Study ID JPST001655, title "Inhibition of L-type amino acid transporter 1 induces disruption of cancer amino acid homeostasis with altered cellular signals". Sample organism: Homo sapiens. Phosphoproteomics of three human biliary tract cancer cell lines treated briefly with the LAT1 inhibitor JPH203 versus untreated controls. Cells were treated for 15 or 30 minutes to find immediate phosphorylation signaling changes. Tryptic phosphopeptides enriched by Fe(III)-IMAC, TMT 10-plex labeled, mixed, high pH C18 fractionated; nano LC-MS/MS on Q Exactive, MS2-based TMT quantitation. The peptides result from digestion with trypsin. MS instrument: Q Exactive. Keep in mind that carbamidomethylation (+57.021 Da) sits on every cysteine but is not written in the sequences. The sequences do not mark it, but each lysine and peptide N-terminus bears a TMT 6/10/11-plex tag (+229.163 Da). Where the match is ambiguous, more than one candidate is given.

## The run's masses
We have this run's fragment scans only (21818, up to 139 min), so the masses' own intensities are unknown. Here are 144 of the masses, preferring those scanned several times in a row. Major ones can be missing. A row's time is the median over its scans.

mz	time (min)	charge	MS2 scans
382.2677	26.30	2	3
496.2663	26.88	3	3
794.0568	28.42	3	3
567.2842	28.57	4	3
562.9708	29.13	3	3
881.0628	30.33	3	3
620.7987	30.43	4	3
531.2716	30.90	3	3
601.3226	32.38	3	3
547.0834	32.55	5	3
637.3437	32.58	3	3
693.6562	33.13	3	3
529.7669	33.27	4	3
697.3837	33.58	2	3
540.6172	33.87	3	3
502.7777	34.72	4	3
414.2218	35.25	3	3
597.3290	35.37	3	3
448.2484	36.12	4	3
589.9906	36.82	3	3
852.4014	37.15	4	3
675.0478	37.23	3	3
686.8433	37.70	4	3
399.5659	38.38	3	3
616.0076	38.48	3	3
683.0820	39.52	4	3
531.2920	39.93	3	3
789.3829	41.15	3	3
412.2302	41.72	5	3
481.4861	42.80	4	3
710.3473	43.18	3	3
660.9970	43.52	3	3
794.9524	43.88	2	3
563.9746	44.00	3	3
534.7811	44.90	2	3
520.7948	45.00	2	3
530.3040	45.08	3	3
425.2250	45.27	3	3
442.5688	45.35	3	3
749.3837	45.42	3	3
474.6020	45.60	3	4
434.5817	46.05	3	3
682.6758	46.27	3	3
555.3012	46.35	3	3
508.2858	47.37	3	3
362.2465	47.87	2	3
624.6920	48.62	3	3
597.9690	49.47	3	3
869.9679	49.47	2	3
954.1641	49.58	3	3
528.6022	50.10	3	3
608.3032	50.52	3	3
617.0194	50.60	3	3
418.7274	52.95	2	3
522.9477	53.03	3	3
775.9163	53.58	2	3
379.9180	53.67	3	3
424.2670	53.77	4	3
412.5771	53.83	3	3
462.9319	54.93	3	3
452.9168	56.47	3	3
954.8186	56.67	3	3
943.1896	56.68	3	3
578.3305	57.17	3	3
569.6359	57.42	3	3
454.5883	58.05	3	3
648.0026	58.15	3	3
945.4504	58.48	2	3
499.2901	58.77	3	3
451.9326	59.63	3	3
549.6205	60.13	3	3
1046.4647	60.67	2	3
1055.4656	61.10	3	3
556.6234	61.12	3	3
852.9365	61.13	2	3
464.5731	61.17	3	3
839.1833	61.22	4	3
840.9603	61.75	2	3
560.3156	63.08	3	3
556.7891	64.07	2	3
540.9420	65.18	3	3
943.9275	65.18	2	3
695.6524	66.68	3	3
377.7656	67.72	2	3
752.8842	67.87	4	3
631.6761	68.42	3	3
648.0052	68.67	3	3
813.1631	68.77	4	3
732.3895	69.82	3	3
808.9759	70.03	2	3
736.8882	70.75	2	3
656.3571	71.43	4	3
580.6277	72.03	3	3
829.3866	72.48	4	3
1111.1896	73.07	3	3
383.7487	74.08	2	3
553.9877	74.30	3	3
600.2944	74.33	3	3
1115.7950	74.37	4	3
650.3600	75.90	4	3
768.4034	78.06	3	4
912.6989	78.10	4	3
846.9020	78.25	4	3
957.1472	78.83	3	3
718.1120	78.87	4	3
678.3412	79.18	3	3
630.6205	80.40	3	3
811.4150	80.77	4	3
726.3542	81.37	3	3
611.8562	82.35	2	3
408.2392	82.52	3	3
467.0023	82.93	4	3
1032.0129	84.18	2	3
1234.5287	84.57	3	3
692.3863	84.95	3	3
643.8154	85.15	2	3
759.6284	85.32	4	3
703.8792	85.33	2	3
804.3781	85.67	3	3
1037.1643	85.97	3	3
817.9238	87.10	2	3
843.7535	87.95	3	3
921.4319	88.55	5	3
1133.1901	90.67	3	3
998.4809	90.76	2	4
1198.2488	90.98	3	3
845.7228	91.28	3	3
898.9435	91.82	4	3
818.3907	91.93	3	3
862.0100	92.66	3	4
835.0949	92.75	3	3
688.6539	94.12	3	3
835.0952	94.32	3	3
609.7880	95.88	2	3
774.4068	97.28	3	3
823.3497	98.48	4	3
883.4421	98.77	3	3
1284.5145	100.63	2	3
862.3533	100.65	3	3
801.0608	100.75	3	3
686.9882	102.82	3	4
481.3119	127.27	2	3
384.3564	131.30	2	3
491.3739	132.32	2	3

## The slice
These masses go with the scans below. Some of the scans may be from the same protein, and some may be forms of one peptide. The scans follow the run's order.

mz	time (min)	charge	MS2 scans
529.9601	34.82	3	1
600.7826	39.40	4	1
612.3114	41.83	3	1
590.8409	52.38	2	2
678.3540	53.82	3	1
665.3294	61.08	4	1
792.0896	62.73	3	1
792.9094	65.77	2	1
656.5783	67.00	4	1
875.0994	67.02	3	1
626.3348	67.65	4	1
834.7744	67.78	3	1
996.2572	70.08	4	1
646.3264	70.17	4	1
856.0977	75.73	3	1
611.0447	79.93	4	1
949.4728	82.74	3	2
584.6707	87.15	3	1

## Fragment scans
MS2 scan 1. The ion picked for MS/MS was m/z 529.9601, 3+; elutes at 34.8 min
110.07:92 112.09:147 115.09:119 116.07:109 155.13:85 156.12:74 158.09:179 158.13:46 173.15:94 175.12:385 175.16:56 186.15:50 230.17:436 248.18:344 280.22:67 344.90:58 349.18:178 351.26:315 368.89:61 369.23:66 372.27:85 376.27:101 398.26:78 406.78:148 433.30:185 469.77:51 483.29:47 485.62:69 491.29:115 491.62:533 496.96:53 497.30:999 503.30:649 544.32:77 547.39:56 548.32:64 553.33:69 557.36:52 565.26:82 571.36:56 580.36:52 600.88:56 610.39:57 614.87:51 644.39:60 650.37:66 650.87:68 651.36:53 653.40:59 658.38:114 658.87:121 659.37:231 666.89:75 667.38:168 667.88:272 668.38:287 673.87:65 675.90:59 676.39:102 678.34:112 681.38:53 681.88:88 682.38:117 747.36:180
Suggested sequence: KRS(ph)ISESSR
How sure: very high, 99%
Ion assignments:
112.09,immonium R-NH3
158.09,y1-NH3
175.12,y1
230.17,intact tag
349.18,y3
372.27,b2^2+
406.78,b3-H3PO4^2+
497.30,p-H3PO4^3+
503.30,b4-H2O^2+
565.26,y5
571.36,b6-H3PO4^2+
614.87,b7-H3PO4^2+
678.34,y6
747.36,y7-H3PO4

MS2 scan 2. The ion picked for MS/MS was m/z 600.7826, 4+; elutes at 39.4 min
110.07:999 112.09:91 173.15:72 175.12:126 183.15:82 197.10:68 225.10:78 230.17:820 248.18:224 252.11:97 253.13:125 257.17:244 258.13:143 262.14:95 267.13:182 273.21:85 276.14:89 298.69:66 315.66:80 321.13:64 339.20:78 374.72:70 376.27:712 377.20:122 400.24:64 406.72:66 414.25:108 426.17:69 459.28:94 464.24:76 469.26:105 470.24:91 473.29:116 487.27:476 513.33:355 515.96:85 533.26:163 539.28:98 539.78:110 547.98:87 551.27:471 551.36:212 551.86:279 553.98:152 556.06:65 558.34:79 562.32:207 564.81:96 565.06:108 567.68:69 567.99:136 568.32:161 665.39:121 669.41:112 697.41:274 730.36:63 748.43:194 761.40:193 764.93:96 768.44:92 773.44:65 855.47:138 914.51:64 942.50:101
Suggested sequence: M(ox)SSPLAS(ph)SHNSQTSM(ox)HK
How sure: very low, 20%
Alternatives: M(ox)SSPLASS(ph)HNSQTSM(ox)HK [very low, 20%]; M(ox)SSPLASSHNSQTS(ph)M(ox)HK [very low, 20%]; M(ox)SSPLASSHNSQT(ph)SM(ox)HK [very low, 15%]
Too few site-determining ions to place the modification firmly.
Ion assignments (first sequence):
110.07,immonium H
230.17,intact tag
257.17,y2^2+
376.27,y1
377.20,b1
400.24,b2-CH4SO
426.17,internal-SHNS
464.24,b2
487.27,b3-CH4SO
513.33,y2
533.26,b3-H2O
551.27,b3
697.41,b5-CH4SO
761.40,b5
768.44,b6-CH4SO

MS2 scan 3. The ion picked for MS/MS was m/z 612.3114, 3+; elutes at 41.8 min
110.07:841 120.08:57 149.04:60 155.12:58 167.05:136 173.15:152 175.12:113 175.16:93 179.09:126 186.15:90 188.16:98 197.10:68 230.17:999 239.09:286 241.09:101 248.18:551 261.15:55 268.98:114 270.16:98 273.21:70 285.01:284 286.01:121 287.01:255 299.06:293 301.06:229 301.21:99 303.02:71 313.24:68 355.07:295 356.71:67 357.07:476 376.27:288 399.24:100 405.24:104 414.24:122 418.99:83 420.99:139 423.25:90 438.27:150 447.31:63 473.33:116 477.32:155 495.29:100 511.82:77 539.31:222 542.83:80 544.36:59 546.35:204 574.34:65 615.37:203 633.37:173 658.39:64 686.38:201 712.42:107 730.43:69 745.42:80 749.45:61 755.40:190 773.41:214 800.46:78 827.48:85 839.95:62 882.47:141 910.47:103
Suggested sequence: AHTFSHPPSS(ph)TK
How sure: high, 85%
Alternatives: AHTFSHPPS(ph)STK [very low, 15%]
Too few site-determining ions to place the modification firmly.
Ion assignments (first sequence):
110.07,immonium H
120.08,immonium F
230.17,intact tag
261.15,b3-H2O^2+
270.16,b3^2+
273.21,a1
301.21,b1
376.27,y1
414.24,y6-H3PO4^2+
438.27,b2
477.32,y2
539.31,b3
546.35,y3-H3PO4
633.37,y4-H3PO4
658.39,a4
686.38,b4
730.43,y5-H3PO4
745.42,a5
755.40,b5-H2O
773.41,b5
827.48,y6-H3PO4
882.47,a6
910.47,b6

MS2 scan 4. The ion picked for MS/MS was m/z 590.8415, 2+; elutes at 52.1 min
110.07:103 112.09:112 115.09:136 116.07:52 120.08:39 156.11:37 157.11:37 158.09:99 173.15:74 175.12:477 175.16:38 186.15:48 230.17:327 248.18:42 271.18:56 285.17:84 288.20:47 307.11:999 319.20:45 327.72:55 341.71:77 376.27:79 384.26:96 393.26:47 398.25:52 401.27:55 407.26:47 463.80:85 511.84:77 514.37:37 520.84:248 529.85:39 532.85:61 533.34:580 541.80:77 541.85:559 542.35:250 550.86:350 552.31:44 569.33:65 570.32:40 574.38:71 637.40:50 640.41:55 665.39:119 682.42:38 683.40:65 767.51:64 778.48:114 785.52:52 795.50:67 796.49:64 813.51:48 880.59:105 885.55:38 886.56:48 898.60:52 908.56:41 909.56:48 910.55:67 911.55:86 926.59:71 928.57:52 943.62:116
Suggested sequence: GRGS(ph)LLLR
How sure: very high, 99%
Ion assignments:
112.09,immonium R-NH3
157.11,y1-H2O
158.09,y1-NH3
175.12,y1
230.17,intact tag
271.18,y2-NH3
285.17,b4-H3PO4^2+
288.20,y2
341.71,b5-H3PO4^2+
384.26,y3-NH3
398.25,b6-H3PO4^2+
514.37,y4
541.85,p-H3PO4^2+
569.33,b4-H3PO4
640.41,y6-H3PO4
682.42,b5-H3PO4
795.50,b6-H3PO4

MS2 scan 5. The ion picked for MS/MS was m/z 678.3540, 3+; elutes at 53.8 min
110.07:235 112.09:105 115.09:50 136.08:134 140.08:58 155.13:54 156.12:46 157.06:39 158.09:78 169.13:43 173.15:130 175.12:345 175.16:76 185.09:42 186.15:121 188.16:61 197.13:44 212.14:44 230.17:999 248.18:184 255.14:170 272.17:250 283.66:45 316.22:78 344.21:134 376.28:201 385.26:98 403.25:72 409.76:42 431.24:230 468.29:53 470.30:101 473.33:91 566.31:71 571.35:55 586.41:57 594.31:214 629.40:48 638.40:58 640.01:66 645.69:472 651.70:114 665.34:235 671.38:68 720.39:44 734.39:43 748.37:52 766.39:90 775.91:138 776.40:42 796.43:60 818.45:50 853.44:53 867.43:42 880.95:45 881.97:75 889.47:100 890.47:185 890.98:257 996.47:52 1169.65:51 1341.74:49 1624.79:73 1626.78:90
Suggested sequence: NSYATTENKT(ph)LPR
How sure: very high, 99%
Ion assignments:
112.09,immonium R-NH3
136.08,immonium Y
158.09,y1-NH3
175.12,y1
230.17,intact tag
255.14,y2-NH3
272.17,y2
316.22,a1
344.21,b1
385.26,y3
403.25,a2
431.24,b2
468.29,y4-H3PO4
470.30,y6-H3PO4^2+
566.31,a3
594.31,b3
645.69,p-H3PO4^3+
665.34,b4
671.38,y10-H3PO4^2+
734.39,b9^2+
748.37,b5-H2O
766.39,b5
775.91,b10-H3PO4^2+
796.43,y12-H3PO4^2+
867.43,b6

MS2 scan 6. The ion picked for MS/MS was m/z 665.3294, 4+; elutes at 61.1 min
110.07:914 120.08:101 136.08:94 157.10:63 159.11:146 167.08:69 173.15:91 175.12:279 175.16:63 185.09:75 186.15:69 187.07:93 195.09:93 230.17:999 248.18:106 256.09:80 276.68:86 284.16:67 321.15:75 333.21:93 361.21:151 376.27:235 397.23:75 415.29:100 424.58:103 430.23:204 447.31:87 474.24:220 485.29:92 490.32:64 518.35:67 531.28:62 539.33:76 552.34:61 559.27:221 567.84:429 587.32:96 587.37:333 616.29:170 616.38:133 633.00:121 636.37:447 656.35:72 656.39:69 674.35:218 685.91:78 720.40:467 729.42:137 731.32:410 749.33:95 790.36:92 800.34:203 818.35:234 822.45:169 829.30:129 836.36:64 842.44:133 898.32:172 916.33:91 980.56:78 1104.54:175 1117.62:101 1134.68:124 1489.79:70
Suggested sequence: MS(ph)EGDSVGESVHGKPSVVYR
How sure: very high, 99%
Ion assignments:
110.07,immonium H
136.08,immonium Y
157.10,internal-VG
167.08,internal-PS-H2O
175.12,y1
185.09,internal-PS
187.07,internal-EG
195.09,internal-HG
230.17,intact tag
284.16,internal-PSV
321.15,y2-NH3
333.21,a1
361.21,b1
415.29,internal-GK
424.58,y9^3+
430.23,b2-H3PO4
539.33,y7^2+
552.34,internal-HGK
559.27,b3-H3PO4
567.84,y8^2+
616.29,b4-H3PO4
636.37,y9^2+
685.91,y10^2+
720.40,y6
729.42,y11^2+
731.32,b5-H3PO4
818.35,b6-H3PO4
822.45,y13^2+
829.30,b5
898.32,b6-H2O
916.33,b6
1134.68,y8

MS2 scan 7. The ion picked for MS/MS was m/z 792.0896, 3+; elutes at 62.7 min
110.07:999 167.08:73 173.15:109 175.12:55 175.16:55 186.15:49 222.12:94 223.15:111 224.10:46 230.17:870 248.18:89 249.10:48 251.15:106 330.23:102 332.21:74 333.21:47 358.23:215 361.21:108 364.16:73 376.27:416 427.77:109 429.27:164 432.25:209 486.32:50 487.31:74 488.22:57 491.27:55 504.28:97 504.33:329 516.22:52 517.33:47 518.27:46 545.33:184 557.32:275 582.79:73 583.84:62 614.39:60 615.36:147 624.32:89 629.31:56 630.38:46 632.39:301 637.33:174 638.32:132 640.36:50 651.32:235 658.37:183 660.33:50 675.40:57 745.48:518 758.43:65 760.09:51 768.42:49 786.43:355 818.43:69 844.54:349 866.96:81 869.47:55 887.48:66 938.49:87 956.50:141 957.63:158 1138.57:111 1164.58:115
Suggested sequence: QAQTQTS(ph)PEHLVLQQK
How sure: very high, 98%
Ion assignments:
110.07,immonium H
223.15,internal-HL-CO
230.17,intact tag
251.15,internal-HL
330.23,a1
358.23,b1
364.16,internal-PEH
376.27,y1
429.27,b2
486.32,y2-H2O
487.31,y2-NH3
504.33,y2
557.32,b3
615.36,y3-NH3
630.38,a4
632.39,y3
640.36,b4-H2O
658.37,b4
660.33,b10-H3PO4^2+
745.48,y4
758.43,a5
768.42,b5-H2O
786.43,b5
844.54,y5
869.47,b6-H2O
887.48,b6
956.50,b7-H3PO4
957.63,y6

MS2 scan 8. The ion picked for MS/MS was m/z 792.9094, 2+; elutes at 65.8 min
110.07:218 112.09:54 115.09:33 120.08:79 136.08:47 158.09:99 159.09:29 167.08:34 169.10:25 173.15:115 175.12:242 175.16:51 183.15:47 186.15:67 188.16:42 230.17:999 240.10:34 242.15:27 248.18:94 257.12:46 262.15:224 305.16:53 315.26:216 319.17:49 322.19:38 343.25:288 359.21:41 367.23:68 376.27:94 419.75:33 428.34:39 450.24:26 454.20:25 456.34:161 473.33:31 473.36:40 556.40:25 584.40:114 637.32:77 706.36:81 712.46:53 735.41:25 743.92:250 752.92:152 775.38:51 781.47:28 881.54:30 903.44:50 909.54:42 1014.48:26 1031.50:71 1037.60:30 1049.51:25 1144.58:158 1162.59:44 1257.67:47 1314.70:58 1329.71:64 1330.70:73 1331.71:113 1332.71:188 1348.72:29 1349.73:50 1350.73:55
Suggested sequence: LLQQS(ph)GAQQFR
How sure: very high, 99%
Ion assignments:
112.09,immonium R-NH3
120.08,immonium F
158.09,y1-NH3
175.12,y1
230.17,intact tag
257.12,internal-GAQ
305.16,y2-NH3
315.26,a1
322.19,y2
343.25,b1
428.34,a2
450.24,y3
456.34,b2
556.40,a3
584.40,b3
706.36,y6
712.46,b4
743.92,p-H3PO4^2+
775.38,y7-H3PO4
781.47,b5-H3PO4
903.44,y8-H3PO4
909.54,b7-H3PO4
1031.50,y9-H3PO4
1037.60,b8-H3PO4
1144.58,y10-H3PO4

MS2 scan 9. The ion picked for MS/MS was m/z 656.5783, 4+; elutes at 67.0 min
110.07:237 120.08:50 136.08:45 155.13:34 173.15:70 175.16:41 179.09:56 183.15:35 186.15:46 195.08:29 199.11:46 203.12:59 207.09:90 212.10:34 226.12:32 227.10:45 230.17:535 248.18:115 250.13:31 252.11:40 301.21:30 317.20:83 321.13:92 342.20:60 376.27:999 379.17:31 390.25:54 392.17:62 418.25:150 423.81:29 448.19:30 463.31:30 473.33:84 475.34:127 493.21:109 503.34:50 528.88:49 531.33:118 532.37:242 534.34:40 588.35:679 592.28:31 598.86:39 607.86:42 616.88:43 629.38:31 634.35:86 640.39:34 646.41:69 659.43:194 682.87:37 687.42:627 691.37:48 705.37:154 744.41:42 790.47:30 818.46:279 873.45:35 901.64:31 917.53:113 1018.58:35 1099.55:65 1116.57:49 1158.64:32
Suggested sequence: STIGVMVTAS(ph)HNPEEDNGVK
How sure: high, 90%
Alternatives: STIGVMVT(ph)ASHNPEEDNGVK [very low, 5%]
Too few site-determining ions to place the modification firmly.
Ion assignments (first sequence):
110.07,immonium H
199.11,internal-PE-CO
212.10,internal-NP
227.10,internal-PE
230.17,intact tag
252.11,internal-HN
317.20,b1
376.27,y1
390.25,a2
418.25,b2
475.34,y2
503.34,a3
531.33,b3
532.37,y3
588.35,b4
629.38,y4-NH3
646.41,y4
659.43,a5
687.42,b5
705.37,b12-H3PO4^2+
744.41,y5-NH3
790.47,a6
818.46,b6
873.45,y6-NH3
917.53,b7
1018.58,b8
1099.55,y8-NH3
1116.57,y8
1158.64,b10-H3PO4

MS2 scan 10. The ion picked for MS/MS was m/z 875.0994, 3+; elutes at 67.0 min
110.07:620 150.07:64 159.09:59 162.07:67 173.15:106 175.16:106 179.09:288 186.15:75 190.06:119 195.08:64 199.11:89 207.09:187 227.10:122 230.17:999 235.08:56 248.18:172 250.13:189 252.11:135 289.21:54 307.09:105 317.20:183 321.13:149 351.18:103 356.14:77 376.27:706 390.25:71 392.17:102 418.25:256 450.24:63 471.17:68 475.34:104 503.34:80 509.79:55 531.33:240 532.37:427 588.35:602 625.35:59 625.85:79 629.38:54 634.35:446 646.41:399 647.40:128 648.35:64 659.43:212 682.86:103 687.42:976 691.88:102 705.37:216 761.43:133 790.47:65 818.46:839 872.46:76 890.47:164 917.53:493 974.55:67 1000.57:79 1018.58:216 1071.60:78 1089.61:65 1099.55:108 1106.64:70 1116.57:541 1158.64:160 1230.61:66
Same neutral mass as scan 9, in a different charge state and at about the same time. Shared peaks include scan 9's b6, b7, b8, y1, y2, y3, y4 and y8.
Suggested sequence: STIGVMVTAS(ph)HNPEEDNGVK
How sure: very high, 99%
Ion assignments:
110.07,immonium H
199.11,internal-PE-CO
227.10,internal-PE
230.17,intact tag
252.11,internal-HN
289.21,a1
317.20,b1
356.14,internal-PEE
376.27,y1
390.25,a2
418.25,b2
471.17,internal-PEED
475.34,y2
503.34,a3
531.33,b3
532.37,y3
588.35,b4
629.38,y4-NH3
646.41,y4
648.35,b11-H3PO4^2+
659.43,a5
687.42,b5
705.37,b12-H3PO4^2+
761.43,y5
790.47,a6
818.46,b6
872.46,y6-H2O
890.47,y6
917.53,b7
1000.57,b8-H2O
1018.58,b8
1071.60,b9-H2O
1089.61,b9
1099.55,y8-NH3
1116.57,y8
1158.64,b10-H3PO4
1230.61,y9

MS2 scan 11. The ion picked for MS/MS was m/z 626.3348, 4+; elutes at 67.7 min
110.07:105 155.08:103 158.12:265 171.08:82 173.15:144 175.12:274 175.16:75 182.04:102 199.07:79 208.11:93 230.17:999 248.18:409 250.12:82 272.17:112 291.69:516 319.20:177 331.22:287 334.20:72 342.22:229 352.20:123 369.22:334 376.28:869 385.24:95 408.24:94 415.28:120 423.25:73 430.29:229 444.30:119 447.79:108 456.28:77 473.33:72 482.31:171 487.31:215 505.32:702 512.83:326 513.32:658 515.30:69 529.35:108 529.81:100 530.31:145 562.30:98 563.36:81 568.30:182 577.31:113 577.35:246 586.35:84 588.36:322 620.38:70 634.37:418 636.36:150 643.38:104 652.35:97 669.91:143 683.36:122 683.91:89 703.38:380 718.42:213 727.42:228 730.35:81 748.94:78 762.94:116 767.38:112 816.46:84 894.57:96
Suggested sequence: TLS(ph)PGKENVSALDM(ox)EK
How sure: very high, 99%
Ion assignments:
230.17,intact tag
331.22,b1
376.28,y1
444.30,b2
487.31,y2-H2O
505.32,y2
512.83,b6-H3PO4^2+
513.32,b3-H3PO4
577.35,b7-H3PO4^2+
588.36,y3-CH4SO
634.37,b8-H3PO4^2+
652.35,y3
683.36,b8^2+
683.91,b9-H3PO4^2+
703.38,y4-CH4SO
727.42,b10-H3PO4^2+
762.94,b11-H3PO4^2+
767.38,y4
816.46,y5-CH4SO

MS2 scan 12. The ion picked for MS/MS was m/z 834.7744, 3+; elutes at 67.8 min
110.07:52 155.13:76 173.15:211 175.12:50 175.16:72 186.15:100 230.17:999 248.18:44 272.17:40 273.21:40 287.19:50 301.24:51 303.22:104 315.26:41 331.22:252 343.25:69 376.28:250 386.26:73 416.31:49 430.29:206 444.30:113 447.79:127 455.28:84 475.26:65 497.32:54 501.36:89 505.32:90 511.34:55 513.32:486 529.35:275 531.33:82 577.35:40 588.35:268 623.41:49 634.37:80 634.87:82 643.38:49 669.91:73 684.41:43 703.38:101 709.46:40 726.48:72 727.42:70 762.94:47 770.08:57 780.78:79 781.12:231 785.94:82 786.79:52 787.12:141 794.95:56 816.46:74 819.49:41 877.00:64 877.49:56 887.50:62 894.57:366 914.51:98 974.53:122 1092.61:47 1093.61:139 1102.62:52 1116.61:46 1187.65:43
Same neutral mass as scan 11, in a different charge state and at about the same time. Recurring here: scan 11's b1, b2, y1 and y2.
Suggested sequence: TLS(ph)PGKENVSALDM(ox)EK
How sure: high, 90%
Alternatives: TLSPGKENVS(ph)ALDM(ox)EK [very low, 10%]
Too few site-determining ions to place the modification firmly.
Ion assignments (first sequence):
230.17,intact tag
303.22,a1
331.22,b1
376.28,y1
416.31,a2
444.30,b2
505.32,y2
513.32,b3-H3PO4
577.35,b7-H3PO4^2+
588.35,y3-CH4SO
634.37,b8-H3PO4^2+
634.87,b8-H3PO4^2+ M+1
703.38,y4-CH4SO
727.42,b10-H3PO4^2+
762.94,b11-H3PO4^2+
816.46,y5-CH4SO
819.49,b12-H3PO4^2+
877.00,b13-H3PO4^2+
887.50,y6-CH4SO
974.53,y7-CH4SO
1187.65,y9-CH4SO

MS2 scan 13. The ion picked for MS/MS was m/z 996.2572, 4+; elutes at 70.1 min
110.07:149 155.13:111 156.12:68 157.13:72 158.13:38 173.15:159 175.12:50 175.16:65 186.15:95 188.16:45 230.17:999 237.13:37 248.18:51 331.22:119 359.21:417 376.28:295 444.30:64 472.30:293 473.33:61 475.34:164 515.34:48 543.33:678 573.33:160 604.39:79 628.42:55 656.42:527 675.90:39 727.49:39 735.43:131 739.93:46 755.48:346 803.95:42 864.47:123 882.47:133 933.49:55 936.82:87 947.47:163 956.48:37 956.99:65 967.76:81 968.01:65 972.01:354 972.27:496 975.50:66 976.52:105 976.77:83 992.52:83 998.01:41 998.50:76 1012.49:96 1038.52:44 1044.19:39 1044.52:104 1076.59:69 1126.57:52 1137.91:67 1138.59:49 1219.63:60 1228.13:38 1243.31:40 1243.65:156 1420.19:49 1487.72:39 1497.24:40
Suggested sequence: EIAIVHS(ph)DAEKEQEEEEQKQEMEVK
How sure: very high, 99%
Ion assignments:
110.07,immonium H
230.17,intact tag
237.13,internal-VH
331.22,a1
359.21,b1
376.28,y1
444.30,a2
472.30,b2
475.34,y2
515.34,a3
543.33,b3
604.39,y3
628.42,a4
656.42,b4
727.49,a5
735.43,y4
755.48,b5
803.95,y9^2+
864.47,y5
936.82,y17^3+
975.50,y6-NH3
992.52,y6
1076.59,b8-H3PO4

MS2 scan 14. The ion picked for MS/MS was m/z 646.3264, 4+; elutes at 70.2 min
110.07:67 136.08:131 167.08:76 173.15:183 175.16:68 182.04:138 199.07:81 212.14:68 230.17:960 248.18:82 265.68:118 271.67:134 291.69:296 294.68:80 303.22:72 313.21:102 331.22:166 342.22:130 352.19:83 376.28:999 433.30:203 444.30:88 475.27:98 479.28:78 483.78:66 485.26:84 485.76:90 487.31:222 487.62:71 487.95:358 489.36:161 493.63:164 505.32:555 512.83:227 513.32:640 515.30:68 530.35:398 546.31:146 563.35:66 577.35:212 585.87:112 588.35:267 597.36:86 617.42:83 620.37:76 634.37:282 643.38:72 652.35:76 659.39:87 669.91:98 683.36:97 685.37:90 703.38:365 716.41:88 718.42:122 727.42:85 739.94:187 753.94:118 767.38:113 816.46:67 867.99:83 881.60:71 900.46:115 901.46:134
Against scan 11, this peptide measures about 79.97 Da heavier. Recurring here: scan 11's b1, b2, b8^2+, y1, y2, y3 and y4.
Suggested sequence: TLS(ph)PGKENVS(ph)ALDM(ox)EK
How sure: very high, 99%
Ion assignments:
230.17,intact tag
303.22,a1
331.22,b1
376.28,y1
444.30,b2
487.31,y2-H2O
505.32,y2
512.83,b6-H3PO4^2+
513.32,b3-H3PO4
577.35,b7-H3PO4^2+
588.35,y3-CH4SO
634.37,b8-H3PO4^2+
652.35,y3
683.36,b8^2+
703.38,y4-CH4SO
767.38,y4
816.46,y5-CH4SO
900.46,y11-H2O^2+

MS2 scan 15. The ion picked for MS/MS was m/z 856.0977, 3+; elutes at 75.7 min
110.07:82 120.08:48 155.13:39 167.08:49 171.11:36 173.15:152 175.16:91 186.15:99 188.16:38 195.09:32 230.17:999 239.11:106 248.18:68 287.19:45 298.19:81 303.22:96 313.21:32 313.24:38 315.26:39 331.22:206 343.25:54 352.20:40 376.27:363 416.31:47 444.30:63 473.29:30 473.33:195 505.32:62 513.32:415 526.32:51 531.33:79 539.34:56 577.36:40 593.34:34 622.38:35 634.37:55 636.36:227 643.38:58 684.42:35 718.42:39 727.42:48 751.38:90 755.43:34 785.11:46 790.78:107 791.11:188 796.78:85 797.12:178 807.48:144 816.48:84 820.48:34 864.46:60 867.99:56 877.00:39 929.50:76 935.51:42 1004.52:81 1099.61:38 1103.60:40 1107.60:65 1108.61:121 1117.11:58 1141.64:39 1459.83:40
Compared with scan 14, this peptide measures about 16.01 Da lighter. Recurring here: scan 14's b1, b2, y1 and y2. Moved by the same mass: that scan's y3 to 636.36, y4 to 751.38.
Suggested sequence: TLS(ph)PGKENVS(ph)ALDMEK
How sure: very high, 99%
Ion assignments:
230.17,intact tag
303.22,a1
331.22,b1
376.27,y1
416.31,a2
444.30,b2
505.32,y2
513.32,b3-H3PO4
577.36,b7-H3PO4^2+
634.37,b8-H3PO4^2+
636.36,y3
751.38,y4
755.43,internal-PGKEN
864.46,y5
929.50,y13-H3PO4^2+
935.51,y6
1004.52,y7-H3PO4
1103.60,y8-H3PO4

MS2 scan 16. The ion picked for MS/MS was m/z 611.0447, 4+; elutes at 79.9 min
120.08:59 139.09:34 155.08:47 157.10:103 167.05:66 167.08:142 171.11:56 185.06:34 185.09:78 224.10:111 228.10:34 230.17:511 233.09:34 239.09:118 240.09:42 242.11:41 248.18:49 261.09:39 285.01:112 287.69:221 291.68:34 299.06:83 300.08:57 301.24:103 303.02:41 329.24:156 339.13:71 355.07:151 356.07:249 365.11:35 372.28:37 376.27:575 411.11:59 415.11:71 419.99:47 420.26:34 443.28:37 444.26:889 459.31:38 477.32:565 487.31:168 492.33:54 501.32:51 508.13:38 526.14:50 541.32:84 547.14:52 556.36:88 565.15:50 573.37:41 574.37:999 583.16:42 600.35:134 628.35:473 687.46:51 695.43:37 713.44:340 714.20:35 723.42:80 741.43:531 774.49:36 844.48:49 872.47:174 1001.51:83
Suggested sequence: VDPSLMEDS(ph)DDGPSLPTK
How sure: high, 90%
Alternatives: VDPSLMEDSDDGPS(ph)LPTK [very low, 10%]
Too few site-determining ions to place the modification firmly.
Ion assignments (first sequence):
155.08,internal-GP
157.10,internal-PS-CO
167.08,internal-PS-H2O
185.09,internal-PS
224.10,internal-GPS-H2O
230.17,intact tag
233.09,internal-ME-CO
242.11,internal-GPS
261.09,internal-ME
287.69,y3^2+
301.24,a1
329.24,b1
376.27,y1
444.26,b2
459.31,y2-H2O
477.32,y2
541.32,b3
556.36,y3-H2O
574.37,y3
600.35,a4
628.35,b4
687.46,y4
713.44,a5
723.42,b5-H2O
741.43,b5
774.49,y5
844.48,a6
872.47,b6
1001.51,b7

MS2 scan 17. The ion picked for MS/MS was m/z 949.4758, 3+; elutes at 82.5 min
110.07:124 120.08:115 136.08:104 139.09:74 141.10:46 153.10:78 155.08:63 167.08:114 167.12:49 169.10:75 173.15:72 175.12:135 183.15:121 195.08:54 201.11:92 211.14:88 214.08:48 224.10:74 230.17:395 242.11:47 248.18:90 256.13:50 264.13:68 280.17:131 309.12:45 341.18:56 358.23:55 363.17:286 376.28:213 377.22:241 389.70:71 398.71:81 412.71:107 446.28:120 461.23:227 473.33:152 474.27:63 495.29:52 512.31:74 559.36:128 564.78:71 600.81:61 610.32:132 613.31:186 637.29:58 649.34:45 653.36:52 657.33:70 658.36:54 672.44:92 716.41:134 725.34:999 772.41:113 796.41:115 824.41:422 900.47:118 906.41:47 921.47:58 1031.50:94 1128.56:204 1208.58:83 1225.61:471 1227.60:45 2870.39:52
Suggested sequence: AGHDDVPPLS(ph)PLLPPMQNNQIQR
How sure: very high, 99%
Ion assignments:
110.07,immonium H
175.12,y1
183.15,internal-PL-CO
211.14,internal-PL
230.17,intact tag
358.23,b2
363.17,b5^2+
412.71,b6^2+
461.23,b7^2+
495.29,b3
564.78,y9^2+
600.81,b10-H3PO4^2+
610.32,b4
613.31,y10^2+
649.34,b11-H3PO4^2+
658.36,y5
725.34,b5
772.41,y6
796.41,a6
824.41,b6
900.47,y7
921.47,b7
1031.50,y8
1128.56,y9
1208.58,y10-NH3
1225.61,y10

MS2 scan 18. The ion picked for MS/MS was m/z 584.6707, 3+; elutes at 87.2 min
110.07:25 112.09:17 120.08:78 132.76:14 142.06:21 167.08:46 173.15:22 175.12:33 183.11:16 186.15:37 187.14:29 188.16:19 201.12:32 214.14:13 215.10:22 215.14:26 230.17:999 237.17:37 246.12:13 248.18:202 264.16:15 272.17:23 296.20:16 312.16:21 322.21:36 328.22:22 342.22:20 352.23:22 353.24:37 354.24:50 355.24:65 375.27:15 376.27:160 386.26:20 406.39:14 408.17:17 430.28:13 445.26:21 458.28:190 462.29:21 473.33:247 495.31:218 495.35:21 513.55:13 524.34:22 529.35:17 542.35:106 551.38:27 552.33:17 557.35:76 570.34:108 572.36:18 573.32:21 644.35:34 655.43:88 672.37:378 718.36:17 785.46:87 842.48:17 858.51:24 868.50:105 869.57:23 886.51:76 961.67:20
Suggested sequence: unknown

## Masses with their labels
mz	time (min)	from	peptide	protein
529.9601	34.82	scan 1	KRS(ph)ISESSR	PNN
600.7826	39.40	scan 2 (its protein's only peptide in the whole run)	M(ox)SSPLAS(ph)SHNSQTSM(ox)HK (only a guess)	OGFRL1, if the peptide is right (rests on one peptide)
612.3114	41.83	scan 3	AHTFSHPPSS(ph)TK (site uncertain)	TBC1D4
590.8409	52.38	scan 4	GRGS(ph)LLLR	PNN
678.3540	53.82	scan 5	NSYATTENKT(ph)LPR	BAIAP2
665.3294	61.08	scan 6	MS(ph)EGDSVGESVHGKPSVVYR	RER1
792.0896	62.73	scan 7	QAQTQTS(ph)PEHLVLQQK	CIZ1
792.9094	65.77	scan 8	LLQQS(ph)GAQQFR	FYTTD1
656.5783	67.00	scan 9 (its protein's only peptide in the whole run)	STIGVMVTAS(ph)HNPEEDNGVK (site uncertain)	PGM3 (rests on one peptide)
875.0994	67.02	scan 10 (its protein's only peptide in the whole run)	STIGVMVTAS(ph)HNPEEDNGVK	PGM3 (rests on one peptide)
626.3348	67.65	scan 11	TLS(ph)PGKENVSALDM(ox)EK	PNN
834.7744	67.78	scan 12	TLS(ph)PGKENVSALDM(ox)EK (site uncertain)	PNN
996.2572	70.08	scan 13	EIAIVHS(ph)DAEKEQEEEEQKQEMEVK	PNN
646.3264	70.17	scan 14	TLS(ph)PGKENVS(ph)ALDM(ox)EK	PNN
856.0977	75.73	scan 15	TLS(ph)PGKENVS(ph)ALDMEK	PNN
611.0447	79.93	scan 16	VDPSLMEDS(ph)DDGPSLPTK (site uncertain)	RER1
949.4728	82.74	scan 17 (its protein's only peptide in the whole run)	AGHDDVPPLS(ph)PLLPPMQNNQIQR	SOCS6 (rests on one peptide)
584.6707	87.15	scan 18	no label	-

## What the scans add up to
- Scans 1, 4, 11, 12, 13, 14 and 15: 4 peptides of Pinin (PNN, Q9H307). These scans cover residues 55-62, 341-365, 441-456 and 688-696 of its 717 residues.
- Scans 6 and 16: 2 peptides of Protein RER1 (RER1, O15258). These scans cover residues 1-20 and 87-104 of its 196 residues.